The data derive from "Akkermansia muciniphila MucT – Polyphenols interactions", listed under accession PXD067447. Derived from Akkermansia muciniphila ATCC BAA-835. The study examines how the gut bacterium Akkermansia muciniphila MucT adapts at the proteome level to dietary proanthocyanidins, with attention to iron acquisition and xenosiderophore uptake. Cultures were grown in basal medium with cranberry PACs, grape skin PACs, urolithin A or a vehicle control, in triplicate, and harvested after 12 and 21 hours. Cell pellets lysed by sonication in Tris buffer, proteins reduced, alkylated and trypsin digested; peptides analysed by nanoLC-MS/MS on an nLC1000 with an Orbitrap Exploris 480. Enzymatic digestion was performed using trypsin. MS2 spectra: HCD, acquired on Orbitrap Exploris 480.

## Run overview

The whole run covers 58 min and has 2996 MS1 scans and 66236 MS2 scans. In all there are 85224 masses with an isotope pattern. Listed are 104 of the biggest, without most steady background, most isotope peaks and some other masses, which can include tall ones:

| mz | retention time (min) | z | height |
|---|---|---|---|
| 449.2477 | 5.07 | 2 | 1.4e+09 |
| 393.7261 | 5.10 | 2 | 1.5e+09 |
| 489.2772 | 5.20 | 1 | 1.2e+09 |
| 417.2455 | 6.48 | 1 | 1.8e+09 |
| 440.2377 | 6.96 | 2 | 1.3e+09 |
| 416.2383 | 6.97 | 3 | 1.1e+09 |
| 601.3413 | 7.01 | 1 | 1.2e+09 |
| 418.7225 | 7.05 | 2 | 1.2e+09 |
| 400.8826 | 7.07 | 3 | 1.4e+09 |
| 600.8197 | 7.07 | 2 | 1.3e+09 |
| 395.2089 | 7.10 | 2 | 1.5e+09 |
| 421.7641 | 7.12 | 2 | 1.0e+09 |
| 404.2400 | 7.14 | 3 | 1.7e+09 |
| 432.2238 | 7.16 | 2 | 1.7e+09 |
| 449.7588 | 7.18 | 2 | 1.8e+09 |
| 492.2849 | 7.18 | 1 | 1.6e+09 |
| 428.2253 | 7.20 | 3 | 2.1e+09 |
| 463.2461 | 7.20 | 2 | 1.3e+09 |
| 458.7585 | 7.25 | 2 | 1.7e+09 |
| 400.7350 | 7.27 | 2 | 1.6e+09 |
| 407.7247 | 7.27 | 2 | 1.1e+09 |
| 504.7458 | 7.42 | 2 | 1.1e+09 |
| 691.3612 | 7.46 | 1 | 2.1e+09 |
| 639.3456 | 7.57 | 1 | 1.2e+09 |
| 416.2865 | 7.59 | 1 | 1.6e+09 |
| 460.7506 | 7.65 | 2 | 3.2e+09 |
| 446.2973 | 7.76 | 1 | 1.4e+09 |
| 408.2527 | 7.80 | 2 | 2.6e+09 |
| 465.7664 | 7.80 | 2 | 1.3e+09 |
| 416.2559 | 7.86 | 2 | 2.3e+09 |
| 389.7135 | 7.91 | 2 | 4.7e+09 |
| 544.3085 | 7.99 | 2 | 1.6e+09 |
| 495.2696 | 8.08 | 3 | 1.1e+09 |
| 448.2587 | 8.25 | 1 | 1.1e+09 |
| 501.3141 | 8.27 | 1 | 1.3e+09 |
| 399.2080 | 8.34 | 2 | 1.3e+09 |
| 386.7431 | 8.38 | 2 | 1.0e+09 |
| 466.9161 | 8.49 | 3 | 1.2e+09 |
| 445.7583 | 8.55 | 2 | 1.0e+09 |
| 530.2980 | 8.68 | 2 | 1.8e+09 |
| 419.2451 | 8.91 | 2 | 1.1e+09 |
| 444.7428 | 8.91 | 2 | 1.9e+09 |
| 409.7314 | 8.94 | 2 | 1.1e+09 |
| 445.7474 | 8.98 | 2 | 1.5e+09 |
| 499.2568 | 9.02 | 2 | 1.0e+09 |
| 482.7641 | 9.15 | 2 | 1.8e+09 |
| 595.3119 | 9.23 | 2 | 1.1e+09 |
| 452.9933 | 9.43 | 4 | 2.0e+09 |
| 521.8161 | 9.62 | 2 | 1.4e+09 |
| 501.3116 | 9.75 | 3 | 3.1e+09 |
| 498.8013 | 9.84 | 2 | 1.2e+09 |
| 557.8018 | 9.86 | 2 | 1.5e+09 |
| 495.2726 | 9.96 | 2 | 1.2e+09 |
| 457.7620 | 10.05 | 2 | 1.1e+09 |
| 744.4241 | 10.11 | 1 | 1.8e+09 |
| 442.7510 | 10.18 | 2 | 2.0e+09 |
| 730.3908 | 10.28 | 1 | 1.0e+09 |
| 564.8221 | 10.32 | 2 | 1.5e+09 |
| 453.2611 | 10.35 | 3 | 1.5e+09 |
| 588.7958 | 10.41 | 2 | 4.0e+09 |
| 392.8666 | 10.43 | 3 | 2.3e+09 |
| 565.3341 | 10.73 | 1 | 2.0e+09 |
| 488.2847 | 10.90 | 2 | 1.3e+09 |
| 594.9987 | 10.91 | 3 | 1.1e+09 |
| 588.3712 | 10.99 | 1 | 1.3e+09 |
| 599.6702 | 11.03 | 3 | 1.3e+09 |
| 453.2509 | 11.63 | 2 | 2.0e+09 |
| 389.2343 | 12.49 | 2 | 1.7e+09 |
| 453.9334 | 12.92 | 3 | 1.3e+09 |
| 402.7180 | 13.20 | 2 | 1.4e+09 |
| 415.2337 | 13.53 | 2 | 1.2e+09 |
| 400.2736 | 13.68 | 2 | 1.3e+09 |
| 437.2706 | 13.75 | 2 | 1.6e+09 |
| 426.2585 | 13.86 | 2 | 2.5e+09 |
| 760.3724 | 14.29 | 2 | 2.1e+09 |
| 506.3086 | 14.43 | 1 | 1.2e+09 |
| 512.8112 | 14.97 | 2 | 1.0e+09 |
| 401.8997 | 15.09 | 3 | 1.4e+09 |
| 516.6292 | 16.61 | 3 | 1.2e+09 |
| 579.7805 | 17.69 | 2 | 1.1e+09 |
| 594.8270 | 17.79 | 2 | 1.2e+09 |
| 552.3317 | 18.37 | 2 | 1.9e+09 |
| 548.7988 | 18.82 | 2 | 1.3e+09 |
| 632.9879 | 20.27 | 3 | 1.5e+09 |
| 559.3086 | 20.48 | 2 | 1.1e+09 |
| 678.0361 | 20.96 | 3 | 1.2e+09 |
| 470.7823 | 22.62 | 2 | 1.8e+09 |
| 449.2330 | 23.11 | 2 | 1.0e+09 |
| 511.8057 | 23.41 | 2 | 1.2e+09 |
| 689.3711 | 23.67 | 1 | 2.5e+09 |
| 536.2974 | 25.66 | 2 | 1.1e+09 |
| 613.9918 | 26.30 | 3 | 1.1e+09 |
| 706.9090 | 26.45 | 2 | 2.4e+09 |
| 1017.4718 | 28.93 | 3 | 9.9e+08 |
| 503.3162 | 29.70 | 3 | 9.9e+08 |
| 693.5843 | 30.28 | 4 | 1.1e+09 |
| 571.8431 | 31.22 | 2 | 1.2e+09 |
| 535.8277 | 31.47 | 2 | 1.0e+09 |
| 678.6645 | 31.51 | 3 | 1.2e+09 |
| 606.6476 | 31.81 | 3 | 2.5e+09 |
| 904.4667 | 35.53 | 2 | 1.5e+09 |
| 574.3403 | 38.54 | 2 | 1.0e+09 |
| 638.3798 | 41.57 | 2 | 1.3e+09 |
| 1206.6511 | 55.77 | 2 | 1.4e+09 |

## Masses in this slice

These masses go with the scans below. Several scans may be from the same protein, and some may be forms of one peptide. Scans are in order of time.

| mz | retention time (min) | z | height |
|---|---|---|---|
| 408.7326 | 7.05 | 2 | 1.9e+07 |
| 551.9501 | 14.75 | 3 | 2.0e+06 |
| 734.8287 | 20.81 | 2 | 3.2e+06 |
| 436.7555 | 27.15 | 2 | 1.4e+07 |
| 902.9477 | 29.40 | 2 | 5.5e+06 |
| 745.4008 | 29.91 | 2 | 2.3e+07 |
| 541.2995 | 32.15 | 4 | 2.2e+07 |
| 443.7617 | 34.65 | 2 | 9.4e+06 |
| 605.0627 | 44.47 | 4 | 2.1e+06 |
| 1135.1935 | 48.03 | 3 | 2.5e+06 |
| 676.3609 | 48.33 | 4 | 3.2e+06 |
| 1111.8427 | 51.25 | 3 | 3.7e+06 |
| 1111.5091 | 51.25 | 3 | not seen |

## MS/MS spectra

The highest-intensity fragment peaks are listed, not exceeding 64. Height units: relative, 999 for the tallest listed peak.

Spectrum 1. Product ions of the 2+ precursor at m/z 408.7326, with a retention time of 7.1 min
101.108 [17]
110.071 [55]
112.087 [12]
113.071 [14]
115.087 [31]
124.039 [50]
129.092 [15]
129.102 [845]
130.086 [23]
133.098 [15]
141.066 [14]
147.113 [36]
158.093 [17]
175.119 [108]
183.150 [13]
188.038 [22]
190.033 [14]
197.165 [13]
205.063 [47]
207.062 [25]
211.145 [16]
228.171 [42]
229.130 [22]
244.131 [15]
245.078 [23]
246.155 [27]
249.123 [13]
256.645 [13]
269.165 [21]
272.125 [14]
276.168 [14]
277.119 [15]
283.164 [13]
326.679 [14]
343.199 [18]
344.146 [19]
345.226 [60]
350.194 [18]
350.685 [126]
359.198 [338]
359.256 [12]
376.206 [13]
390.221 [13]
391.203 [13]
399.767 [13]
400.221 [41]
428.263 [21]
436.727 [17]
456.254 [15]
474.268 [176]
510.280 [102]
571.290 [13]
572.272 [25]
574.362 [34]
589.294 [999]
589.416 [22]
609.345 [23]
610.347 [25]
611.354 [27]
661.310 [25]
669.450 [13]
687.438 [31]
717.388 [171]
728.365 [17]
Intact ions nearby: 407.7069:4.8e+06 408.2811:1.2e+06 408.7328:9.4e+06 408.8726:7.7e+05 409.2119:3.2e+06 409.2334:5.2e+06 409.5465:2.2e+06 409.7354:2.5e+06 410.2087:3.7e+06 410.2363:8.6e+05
Peak labels: y1 = 175.119, y2 = 246.155, y3 = 345.226, y4 = 474.268, y5 = 589.294, y6 = 717.388, y6++ = 359.198, b2 = 228.171, b3 = 343.199, y1-NH3 = 158.093, y2-NH3 = 229.130, y4-H2O = 456.254, y5-H2O = 571.290, y5-NH3 = 572.272, y6-H2O++ = 350.194, y6-NH3++ = 350.685, b2-NH3 = 211.145, p-NH3++ = 400.221, KD internal = 244.131, DE internal = 245.078, DEV internal = 344.146, imm(K) = 101.108, imm(R-NH3) = 112.087
Leading candidate: VKDEVAR
Probability: 99%

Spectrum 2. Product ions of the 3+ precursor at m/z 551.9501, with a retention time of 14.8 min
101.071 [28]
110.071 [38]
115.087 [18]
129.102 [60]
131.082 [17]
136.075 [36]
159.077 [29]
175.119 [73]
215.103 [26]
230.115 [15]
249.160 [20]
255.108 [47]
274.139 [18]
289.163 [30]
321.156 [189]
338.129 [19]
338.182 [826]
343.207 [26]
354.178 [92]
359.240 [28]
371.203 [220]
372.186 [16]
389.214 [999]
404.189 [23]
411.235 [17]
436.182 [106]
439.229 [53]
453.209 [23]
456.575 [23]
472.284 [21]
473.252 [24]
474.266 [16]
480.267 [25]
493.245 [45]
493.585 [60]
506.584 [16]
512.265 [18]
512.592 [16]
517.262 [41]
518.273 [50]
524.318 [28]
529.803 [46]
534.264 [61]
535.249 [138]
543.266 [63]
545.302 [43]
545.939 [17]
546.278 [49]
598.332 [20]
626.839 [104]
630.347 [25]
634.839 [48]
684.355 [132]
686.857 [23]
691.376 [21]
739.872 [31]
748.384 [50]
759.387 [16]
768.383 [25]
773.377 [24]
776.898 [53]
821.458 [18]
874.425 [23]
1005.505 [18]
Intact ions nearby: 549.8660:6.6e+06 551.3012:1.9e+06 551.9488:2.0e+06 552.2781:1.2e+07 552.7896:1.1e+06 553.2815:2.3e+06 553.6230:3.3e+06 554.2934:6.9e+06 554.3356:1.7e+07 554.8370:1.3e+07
Peak labels: y1 = 175.119, y3 = 359.240, y4 = 474.266, y8++ = 480.267, y9++ = 529.803, y10++ = 598.332, y11++ = 626.839, y12++ = 684.355, y12+++ = 456.575, y13++ = 748.384, y14++ = 776.898, b2 = 159.077, y13-NH3++ = 739.872, y14-NH3++ = 768.383, a2 = 131.082, p-H2O+++ = 545.939, p-NH3+++ = 546.278, imm(Q) = 101.071, imm(H) = 110.071
Leading candidate: TGQDGHVTRLDDIAR
Probability: 99%

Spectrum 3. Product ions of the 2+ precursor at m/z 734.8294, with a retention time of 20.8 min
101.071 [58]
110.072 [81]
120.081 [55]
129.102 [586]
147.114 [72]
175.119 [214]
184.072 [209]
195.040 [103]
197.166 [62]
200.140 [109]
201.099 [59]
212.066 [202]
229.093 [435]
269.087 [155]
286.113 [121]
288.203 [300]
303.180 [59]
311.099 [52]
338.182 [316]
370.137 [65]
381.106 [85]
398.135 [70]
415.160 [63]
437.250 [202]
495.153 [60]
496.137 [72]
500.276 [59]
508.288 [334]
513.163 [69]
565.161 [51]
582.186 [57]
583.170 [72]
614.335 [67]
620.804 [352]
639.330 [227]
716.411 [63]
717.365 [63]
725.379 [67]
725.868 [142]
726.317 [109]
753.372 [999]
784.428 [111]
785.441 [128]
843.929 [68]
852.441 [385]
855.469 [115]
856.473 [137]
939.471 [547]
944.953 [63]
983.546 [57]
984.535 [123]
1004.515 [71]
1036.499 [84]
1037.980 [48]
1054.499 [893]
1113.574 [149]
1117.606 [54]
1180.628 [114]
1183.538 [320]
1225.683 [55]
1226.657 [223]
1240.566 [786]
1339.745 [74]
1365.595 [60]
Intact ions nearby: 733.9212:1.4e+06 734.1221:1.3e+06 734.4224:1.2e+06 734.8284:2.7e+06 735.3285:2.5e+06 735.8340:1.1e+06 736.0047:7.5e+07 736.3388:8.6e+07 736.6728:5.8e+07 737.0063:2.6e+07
Peak labels: y1 = 175.119, y2 = 338.182, y3 = 437.250, y4 = 508.288, y5 = 639.330, y6 = 753.372, y7 = 852.441, y8 = 939.471, y9 = 1054.499, y10 = 1183.538, y11 = 1240.566, b2 = 229.093, b3 = 286.113, b4 = 415.160, b2-NH3 = 212.066, b3-NH3 = 269.087, b4-NH3 = 398.135, a2 = 201.099, p-NH3++ = 726.317
Leading candidate: NNGEDSVNMAVYR
Probability: 99%

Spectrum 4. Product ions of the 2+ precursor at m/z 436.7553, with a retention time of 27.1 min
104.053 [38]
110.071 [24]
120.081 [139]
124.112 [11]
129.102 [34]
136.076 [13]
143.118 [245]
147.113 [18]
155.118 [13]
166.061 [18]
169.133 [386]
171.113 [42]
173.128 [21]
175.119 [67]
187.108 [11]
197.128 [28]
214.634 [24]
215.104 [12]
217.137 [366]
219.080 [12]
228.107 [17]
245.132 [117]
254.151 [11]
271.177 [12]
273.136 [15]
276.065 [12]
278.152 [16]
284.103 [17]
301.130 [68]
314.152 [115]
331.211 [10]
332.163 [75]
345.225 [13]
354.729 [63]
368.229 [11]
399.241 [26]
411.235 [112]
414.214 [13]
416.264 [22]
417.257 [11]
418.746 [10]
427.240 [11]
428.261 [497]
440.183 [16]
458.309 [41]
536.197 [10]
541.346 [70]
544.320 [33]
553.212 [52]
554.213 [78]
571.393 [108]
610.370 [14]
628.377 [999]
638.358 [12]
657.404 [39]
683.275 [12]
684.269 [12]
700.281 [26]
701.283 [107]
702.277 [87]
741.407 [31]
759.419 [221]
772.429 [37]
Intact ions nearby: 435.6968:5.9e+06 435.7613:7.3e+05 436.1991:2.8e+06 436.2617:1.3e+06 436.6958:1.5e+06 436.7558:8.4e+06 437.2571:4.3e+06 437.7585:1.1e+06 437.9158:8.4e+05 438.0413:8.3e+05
Peak labels: y1 = 175.119, y3 = 331.211, y4 = 428.261, y4++ = 214.634, y5 = 541.346, y5++ = 271.177, y6 = 628.377, y7 = 759.419, b2 = 245.132, b3 = 332.163, y4-NH3 = 411.235, y6-H2O = 610.370, y7-H2O = 741.407, b3-H2O = 314.152, b4-H2O = 427.240, a2 = 217.137, MS internal = 219.080, PGV internal = 254.151, imm(M) = 104.053
Leading candidate: LMSIPGVR
Probability: 99%

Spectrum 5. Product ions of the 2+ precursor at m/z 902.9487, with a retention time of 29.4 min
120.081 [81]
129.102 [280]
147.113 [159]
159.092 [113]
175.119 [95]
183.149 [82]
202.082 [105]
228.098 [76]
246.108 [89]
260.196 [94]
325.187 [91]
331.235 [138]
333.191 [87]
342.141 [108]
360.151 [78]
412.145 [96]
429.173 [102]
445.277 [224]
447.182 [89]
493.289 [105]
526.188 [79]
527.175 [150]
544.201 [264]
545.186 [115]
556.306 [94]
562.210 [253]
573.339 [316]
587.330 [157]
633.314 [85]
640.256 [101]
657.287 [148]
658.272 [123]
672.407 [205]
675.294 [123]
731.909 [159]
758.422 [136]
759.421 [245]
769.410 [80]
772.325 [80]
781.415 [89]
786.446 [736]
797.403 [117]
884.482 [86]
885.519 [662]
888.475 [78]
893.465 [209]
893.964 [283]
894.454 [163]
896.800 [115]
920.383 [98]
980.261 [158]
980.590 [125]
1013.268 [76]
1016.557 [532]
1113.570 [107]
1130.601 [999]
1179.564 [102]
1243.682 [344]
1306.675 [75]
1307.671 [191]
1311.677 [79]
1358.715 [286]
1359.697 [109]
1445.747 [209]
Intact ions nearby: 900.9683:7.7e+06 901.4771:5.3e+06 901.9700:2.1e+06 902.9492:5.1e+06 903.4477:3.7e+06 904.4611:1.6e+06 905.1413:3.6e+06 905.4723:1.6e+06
Peak labels: y1 = 147.113, y2 = 260.196, y3 = 331.235, y4 = 445.277, y5 = 573.339, y6 = 672.407, y7 = 786.446, y8 = 885.519, y9 = 1016.557, y10 = 1130.601, y11 = 1243.682, y12 = 1358.715, y13 = 1445.747, b3 = 246.108, b4 = 360.151, b5 = 447.182, b6 = 562.210, b7 = 675.294, b9 = 920.383, y1-H2O = 129.102, y5-NH3 = 556.306, y7-NH3 = 769.410, y10-NH3 = 1113.570, b3-H2O = 228.098, b4-H2O = 342.141, b5-H2O = 429.173, b6-H2O = 544.201, b6-NH3 = 545.186, b7-H2O = 657.287, b7-NH3 = 658.272, b8-NH3 = 772.325, NS internal = 202.082
Leading candidate: SGTNSDINMVNVQNALK
Probability: 99%

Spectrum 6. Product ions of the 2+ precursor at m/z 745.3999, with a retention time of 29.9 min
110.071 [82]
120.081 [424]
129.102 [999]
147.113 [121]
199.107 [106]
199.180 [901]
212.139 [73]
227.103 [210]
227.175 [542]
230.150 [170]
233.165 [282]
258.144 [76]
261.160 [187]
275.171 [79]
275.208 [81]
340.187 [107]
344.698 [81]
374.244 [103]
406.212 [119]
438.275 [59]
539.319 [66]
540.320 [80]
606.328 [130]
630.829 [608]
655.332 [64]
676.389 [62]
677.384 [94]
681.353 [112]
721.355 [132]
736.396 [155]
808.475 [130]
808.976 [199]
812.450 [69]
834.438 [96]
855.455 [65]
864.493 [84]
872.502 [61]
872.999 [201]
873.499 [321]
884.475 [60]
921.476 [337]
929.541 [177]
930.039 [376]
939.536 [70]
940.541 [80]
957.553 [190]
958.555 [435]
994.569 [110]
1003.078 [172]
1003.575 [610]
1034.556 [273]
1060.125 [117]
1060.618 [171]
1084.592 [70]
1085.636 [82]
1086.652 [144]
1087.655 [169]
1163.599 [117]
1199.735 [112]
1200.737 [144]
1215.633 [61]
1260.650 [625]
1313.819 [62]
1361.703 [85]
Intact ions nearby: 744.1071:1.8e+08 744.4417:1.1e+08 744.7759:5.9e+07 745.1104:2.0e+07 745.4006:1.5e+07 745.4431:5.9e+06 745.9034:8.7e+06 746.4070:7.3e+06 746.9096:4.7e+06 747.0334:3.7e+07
Peak labels: y1 = 147.113, y2 = 275.171, y3 = 406.212, y5 = 606.328, y6 = 721.355, y7 = 834.438, y8 = 921.476, y9 = 1034.556, y10 = 1163.599, y11 = 1260.650, y11++ = 630.829, y12 = 1361.703, y12++ = 681.353, b2 = 230.150, b8 = 884.475, b10 = 1084.592, b11 = 1215.633, y1-H2O = 129.102, y2-NH3 = 258.144, b2-H2O = 212.139, p-H2O++ = 736.396, PEL internal = 340.187, PELSLD internal = 655.332
Leading candidate: KTPELSLDSIMQK
Probability: 99%

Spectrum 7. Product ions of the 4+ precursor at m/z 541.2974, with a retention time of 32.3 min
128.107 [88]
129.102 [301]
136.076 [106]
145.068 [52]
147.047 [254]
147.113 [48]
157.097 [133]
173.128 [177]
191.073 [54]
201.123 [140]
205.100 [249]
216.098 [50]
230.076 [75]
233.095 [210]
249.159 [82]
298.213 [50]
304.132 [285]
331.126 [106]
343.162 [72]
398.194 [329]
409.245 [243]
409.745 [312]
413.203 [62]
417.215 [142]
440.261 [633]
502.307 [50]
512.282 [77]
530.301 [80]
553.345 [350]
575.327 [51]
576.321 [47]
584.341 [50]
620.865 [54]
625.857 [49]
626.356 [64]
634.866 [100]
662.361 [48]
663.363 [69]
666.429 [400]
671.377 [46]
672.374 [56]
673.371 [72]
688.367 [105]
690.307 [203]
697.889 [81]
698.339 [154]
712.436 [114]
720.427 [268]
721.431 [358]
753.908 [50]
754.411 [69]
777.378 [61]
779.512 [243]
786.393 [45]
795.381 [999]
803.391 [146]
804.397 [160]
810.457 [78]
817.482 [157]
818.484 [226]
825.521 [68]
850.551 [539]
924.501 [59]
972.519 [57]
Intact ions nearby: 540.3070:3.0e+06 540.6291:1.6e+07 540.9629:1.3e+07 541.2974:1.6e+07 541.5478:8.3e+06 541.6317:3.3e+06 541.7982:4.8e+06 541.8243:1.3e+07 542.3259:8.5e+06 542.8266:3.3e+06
Peak labels: y6 = 698.339, y7 = 795.381, y7++ = 398.194, y13++ = 753.908, y14++ = 810.457, y16++ = 924.501, y18+++ = 688.367, b2 = 201.123, b18+++ = 663.363, y7-H2O = 777.378, y17-H2O++ = 972.519, a2 = 173.128, TND internal = 331.126, NDL internal = 343.162, imm(Y) = 136.076, y13++ isotope = 754.411
Leading candidate: VTNDLLDKINKLPGTMYAR
Probability: 90%
Probable second peptide in the scan: TMALLIPAPR (2+), giving b2 = 233.095, b3 = 304.132, b4 = 417.215, y4 = 440.261, b5 = 530.301, y5 = 553.345, y6 = 666.429, y7 = 779.512, y8 = 850.551

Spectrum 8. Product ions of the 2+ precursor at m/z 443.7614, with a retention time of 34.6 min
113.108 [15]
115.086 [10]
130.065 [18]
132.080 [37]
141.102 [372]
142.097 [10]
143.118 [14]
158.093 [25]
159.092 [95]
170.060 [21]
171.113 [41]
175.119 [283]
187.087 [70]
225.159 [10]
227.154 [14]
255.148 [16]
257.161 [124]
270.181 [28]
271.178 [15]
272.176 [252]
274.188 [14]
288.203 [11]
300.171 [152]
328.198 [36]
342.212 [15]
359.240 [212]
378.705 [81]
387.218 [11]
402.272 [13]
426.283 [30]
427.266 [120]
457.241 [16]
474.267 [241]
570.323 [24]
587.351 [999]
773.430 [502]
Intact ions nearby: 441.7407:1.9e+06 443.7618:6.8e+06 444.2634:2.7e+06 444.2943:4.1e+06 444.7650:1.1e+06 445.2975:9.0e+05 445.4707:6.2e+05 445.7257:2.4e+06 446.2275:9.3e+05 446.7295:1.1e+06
Peak labels: y1 = 175.119, y2 = 288.203, y3 = 359.240, y4 = 474.267, y5 = 587.351, y6 = 773.430, y6++ = 387.218, b2 = 300.171, y1-NH3 = 158.093, y2-NH3 = 271.178, y3-NH3 = 342.212, y4-NH3 = 457.241, y5-NH3 = 570.323, y6-NH3++ = 378.705, a2 = 272.176, imm(W) = 159.092
Leading candidate: IWLDALR
Probability: 99%

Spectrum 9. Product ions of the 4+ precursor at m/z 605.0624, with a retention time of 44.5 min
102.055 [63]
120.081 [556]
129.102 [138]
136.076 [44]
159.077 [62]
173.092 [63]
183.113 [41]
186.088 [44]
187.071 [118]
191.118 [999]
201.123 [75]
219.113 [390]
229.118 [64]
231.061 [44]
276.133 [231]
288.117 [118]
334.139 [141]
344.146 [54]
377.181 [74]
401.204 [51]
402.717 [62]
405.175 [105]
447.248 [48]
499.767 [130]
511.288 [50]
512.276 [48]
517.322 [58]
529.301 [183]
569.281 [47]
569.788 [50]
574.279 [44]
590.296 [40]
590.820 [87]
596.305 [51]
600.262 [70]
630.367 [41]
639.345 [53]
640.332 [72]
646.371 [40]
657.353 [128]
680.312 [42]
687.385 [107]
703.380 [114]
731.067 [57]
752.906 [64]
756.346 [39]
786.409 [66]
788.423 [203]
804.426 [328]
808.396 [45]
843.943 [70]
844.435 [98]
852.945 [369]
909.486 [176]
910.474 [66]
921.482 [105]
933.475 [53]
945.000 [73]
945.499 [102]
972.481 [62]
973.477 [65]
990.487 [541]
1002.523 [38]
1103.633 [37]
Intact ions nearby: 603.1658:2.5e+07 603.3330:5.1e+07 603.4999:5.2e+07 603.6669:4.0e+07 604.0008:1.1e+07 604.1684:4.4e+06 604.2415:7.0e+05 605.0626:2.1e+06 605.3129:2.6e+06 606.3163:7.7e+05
Peak labels: y5 = 646.371, y9 = 1103.633, y11++ = 630.367, y12++ = 687.385, y13++ = 752.906, y14++ = 788.423, y15++ = 852.945, y16++ = 909.486, y17++ = 945.000, b2 = 229.118, b3 = 344.146, b6 = 600.262, y1-H2O = 129.102, y15-H2O++ = 843.943, y15-NH3++ = 844.435, a2 = 201.123, imm(E) = 102.055, y17++ isotope = 945.499
Leading candidate: LDDANALEAMNGVKDTLEKLEK
Probability: 99%

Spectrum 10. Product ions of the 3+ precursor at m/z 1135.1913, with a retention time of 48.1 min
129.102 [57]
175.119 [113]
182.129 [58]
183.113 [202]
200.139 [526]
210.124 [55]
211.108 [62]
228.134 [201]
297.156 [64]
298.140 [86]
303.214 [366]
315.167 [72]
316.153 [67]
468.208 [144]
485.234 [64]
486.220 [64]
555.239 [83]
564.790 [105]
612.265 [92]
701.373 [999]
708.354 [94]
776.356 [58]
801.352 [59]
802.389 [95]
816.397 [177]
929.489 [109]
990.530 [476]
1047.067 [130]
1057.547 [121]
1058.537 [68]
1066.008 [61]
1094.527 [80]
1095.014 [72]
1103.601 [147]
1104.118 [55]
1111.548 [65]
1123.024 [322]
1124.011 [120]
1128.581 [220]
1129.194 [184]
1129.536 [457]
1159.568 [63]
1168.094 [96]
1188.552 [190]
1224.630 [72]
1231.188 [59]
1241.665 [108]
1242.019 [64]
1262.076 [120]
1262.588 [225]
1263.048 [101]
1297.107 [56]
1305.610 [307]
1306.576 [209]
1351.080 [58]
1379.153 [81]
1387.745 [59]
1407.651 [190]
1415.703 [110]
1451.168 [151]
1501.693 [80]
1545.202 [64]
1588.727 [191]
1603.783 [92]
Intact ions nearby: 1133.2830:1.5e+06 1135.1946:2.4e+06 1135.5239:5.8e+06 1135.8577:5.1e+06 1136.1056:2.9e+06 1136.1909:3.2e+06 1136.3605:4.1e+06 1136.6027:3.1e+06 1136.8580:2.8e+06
Peak labels: y1 = 175.119, y2 = 303.214, y5 = 701.373, y6 = 816.397, y7 = 929.489, y8 = 1057.547, y9 = 1128.581, y9++ = 564.790, y10 = 1241.665, y11 = 1415.703, y11++ = 708.354, y13 = 1603.783, y13++ = 802.389, y18++ = 1066.008, y19++ = 1094.527, y20++ = 1123.024, y21++ = 1188.552, y22++ = 1262.076, y23++ = 1305.610, y24++ = 1379.153, y25++ = 1407.651, y26++ = 1451.168, y27++ = 1501.693, y28++ = 1545.202, y29++ = 1588.727, b2 = 228.134, b3 = 315.167, y9-NH3 = 1111.548, y10-NH3 = 1224.630, y23-NH3++ = 1297.107, b2-H2O = 210.124, b2-NH3 = 211.108, b3-H2O = 297.156, b3-NH3 = 298.140, b5-H2O = 485.234, b5-NH3 = 486.220, b8-H2O = 776.356, a2 = 200.139, p-H2O+++ = 1129.194, p-H2O+++ isotope = 1129.536, y22++ isotope = 1262.588
Leading candidate: QVSSTSGFSFMGGNGENLGMC[Propionamide]IAQLDPWDKR
Probability: 90%

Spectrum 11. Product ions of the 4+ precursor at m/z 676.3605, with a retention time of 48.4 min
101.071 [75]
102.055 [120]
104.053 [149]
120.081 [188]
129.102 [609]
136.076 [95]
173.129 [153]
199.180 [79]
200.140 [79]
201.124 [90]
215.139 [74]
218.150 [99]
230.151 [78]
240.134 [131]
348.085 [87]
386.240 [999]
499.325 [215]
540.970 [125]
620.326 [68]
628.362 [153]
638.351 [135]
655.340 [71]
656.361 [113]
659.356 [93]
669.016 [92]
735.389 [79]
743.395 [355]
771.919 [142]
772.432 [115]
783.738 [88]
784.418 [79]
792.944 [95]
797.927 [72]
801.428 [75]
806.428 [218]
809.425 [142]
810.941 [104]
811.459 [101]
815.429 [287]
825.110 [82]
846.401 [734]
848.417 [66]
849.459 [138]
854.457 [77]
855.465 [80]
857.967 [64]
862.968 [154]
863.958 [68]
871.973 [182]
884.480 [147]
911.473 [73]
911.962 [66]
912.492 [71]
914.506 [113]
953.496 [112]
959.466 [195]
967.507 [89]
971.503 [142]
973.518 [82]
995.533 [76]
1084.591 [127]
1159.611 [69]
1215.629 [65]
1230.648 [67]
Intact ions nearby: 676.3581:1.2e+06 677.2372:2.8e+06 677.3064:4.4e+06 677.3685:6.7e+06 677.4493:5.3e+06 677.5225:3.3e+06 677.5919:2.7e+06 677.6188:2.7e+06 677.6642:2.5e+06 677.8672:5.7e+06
Peak labels: y2 = 218.150, y4 = 386.240, y5 = 499.325, y6 = 628.362, y7 = 743.395, y8 = 846.401, y11 = 1159.611, y12 = 1230.648, y15++ = 809.425, b2 = 230.151, b6 = 656.361, b8 = 884.480, b9 = 971.503, b10 = 1084.591, b11 = 1215.629, b14++ = 771.919, b15++ = 815.429, b16++ = 871.973, y1-H2O = 129.102, y2-H2O = 200.140, y2-NH3 = 201.124, y14-NH3++ = 735.389, b6-H2O = 638.351, b9-H2O = 953.496, b15-H2O++ = 806.428, b16-H2O++ = 862.968, PAA internal = 240.134, CDE internal = 348.085, imm(Q) = 101.071, imm(E) = 102.055, imm(M) = 104.053
Leading candidate: KTPELSLDSIMQKASILCDEIPAAK as its M+1 isotope
Probability: 99%

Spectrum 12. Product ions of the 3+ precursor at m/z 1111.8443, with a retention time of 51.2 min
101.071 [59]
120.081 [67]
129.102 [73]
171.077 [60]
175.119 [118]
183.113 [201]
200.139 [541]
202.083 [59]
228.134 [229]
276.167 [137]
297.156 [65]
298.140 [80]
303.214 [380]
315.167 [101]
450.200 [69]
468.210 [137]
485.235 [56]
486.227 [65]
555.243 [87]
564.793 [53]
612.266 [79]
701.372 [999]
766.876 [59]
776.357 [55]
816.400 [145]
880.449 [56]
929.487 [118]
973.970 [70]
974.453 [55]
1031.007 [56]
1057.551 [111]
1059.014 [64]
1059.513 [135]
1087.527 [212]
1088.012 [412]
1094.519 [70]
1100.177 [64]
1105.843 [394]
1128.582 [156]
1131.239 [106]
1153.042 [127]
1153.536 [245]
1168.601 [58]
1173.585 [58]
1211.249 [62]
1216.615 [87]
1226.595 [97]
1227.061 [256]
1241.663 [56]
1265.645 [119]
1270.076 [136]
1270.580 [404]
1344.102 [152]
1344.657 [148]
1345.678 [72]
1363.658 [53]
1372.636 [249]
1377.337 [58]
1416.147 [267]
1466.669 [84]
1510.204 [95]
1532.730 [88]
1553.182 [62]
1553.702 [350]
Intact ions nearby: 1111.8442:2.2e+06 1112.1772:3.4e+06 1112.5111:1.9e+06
Compared with scan 10, the neutral mass is about 70.04 Da lighter. The peaks in common include scan 10's y2, y5, y6, y7, y8, y9, y9++ and y10. Shifted by that mass, divided by the ion's charge: that scan's y20++ to 1088.012, y21++ to 1153.536, y22++ to 1227.061, y23++ to 1270.580, y25++ to 1372.636.
Peak labels: y1 = 175.119, y2 = 303.214, y5 = 701.372, y6 = 816.400, y7 = 929.487, y8 = 1057.551, y9 = 1128.582, y9++ = 564.793, y10 = 1241.663, y11 = 1344.657, y13 = 1532.730, y13++ = 766.876, y15++ = 880.449, y20++ = 1088.012, y21++ = 1153.536, y22++ = 1227.061, y23++ = 1270.580, y24++ = 1344.102, y25++ = 1372.636, y26++ = 1416.147, y27++ = 1466.669, y29++ = 1553.702, b2 = 228.134, b3 = 315.167, b3-H2O = 297.156, b3-NH3 = 298.140, b5-H2O = 485.235, b5-NH3 = 486.227, b8-H2O = 776.357, a1 = 101.071, a2 = 200.139, p-H2O+++ = 1105.843, imm(F) = 120.081
Leading candidate: QVSSTSGFSFMGGN[Deamidated]GENLGMCIAQLDPWDKR
Probability: 65%
Not ruled out: QVSSTSGFSFMGGNGEN[Deamidated]LGMCIAQLDPWDKR (25%)

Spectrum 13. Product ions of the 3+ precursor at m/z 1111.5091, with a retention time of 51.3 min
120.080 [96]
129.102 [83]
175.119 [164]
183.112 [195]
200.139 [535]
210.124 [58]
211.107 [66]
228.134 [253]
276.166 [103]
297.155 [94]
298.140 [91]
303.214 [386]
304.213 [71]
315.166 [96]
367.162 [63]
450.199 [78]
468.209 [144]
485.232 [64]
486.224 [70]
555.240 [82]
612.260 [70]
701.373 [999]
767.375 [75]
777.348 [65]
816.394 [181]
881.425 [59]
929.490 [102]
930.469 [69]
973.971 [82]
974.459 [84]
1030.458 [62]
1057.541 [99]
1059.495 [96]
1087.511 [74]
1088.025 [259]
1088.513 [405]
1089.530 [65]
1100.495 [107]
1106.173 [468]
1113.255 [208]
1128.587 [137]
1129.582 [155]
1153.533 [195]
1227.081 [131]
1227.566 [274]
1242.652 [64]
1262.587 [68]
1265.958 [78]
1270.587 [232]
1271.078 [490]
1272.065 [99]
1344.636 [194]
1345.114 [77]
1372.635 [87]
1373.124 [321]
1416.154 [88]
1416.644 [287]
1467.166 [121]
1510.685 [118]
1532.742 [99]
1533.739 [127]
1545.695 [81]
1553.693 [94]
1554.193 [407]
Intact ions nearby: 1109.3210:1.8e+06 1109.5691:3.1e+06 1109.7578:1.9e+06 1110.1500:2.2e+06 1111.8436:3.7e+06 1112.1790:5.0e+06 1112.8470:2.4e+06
Relative to scan 10, this peptide measures about 71.05 Da lighter. Recurring here: that scan's b3, y1, y2, y5, y6, y7, y8 and y9. Moved by the same mass, divided by the ion's charge: that scan's y13 to 1532.742, y20++ to 1087.511.
Peak labels: y1 = 175.119, y2 = 303.214, y5 = 701.373, y6 = 816.394, y7 = 929.490, y8 = 1057.541, y9 = 1128.587, y13 = 1532.742, y20++ = 1087.511, b2 = 228.134, b3 = 315.166, b2-H2O = 210.124, b2-NH3 = 211.107, b3-H2O = 297.155, b3-NH3 = 298.140, b5-H2O = 485.232, b5-NH3 = 486.224, b8-NH3 = 777.348, a2 = 200.139, imm(F) = 120.080, y9 isotope = 1129.582, y13 isotope = 1533.739
Leading candidate: QVSSTSGFSFMGGNGENLGMCIAQLDPWDKR
Probability: 90%

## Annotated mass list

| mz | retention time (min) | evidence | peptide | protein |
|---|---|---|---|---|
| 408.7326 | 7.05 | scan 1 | VKDEVAR | Transporter, hydrophobe/amphiphile efflux-1 (HAE1) family (B2UP69) |
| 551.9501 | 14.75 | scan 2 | TGQDGHVTRLDDIAR | Transporter, hydrophobe/amphiphile efflux-1 (HAE1) family (B2UP69) |
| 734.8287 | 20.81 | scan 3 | NNGEDSVNMAVYR | Transporter, hydrophobe/amphiphile efflux-1 (HAE1) family (B2UP69) |
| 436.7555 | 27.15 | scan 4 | LMSIPGVR | Transporter, hydrophobe/amphiphile efflux-1 (HAE1) family (B2UP69) |
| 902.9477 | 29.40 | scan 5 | SGTNSDINMVNVQNALK | Transporter, hydrophobe/amphiphile efflux-1 (HAE1) family (B2UP69) |
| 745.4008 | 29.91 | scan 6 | KTPELSLDSIMQK | Transporter, hydrophobe/amphiphile efflux-1 (HAE1) family (B2UP69) |
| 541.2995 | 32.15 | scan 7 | VTNDLLDKINKLPGTMYAR | Transporter, hydrophobe/amphiphile efflux-1 (HAE1) family (B2UP69) |
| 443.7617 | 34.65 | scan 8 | IWLDALR | Transporter, hydrophobe/amphiphile efflux-1 (HAE1) family (B2UP69) |
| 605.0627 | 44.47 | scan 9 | LDDANALEAMNGVKDTLEKLEK | Transporter, hydrophobe/amphiphile efflux-1 (HAE1) family (B2UP69) |
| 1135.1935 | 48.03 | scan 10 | QVSSTSGFSFMGGNGENLGMC[Propionamide]IAQLDPWDKR | Transporter, hydrophobe/amphiphile efflux-1 (HAE1) family (B2UP69) |
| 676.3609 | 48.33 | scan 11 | KTPELSLDSIMQKASILCDEIPAAK as its M+1 isotope | Transporter, hydrophobe/amphiphile efflux-1 (HAE1) family (B2UP69) |
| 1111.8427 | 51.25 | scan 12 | QVSSTSGFSFMGGN[Deamidated]GENLGMCIAQLDPWDKR (site uncertain) | Transporter, hydrophobe/amphiphile efflux-1 (HAE1) family (B2UP69) |
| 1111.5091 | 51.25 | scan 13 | QVSSTSGFSFMGGNGENLGMCIAQLDPWDKR | Transporter, hydrophobe/amphiphile efflux-1 (HAE1) family (B2UP69) |

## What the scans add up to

- Scans 1, 2, 3, 4, 5, 6, 7, 8, 9, 10, 11, 12 and 13: 11 peptides of Transporter, hydrophobe/amphiphile efflux-1 (HAE1) family (Amuc_2030, B2UP69). These scans cover residues 97-113, 161-167, 186-192, 251-265, 279-313, 593-656 and 692-710 of its 1035 residues.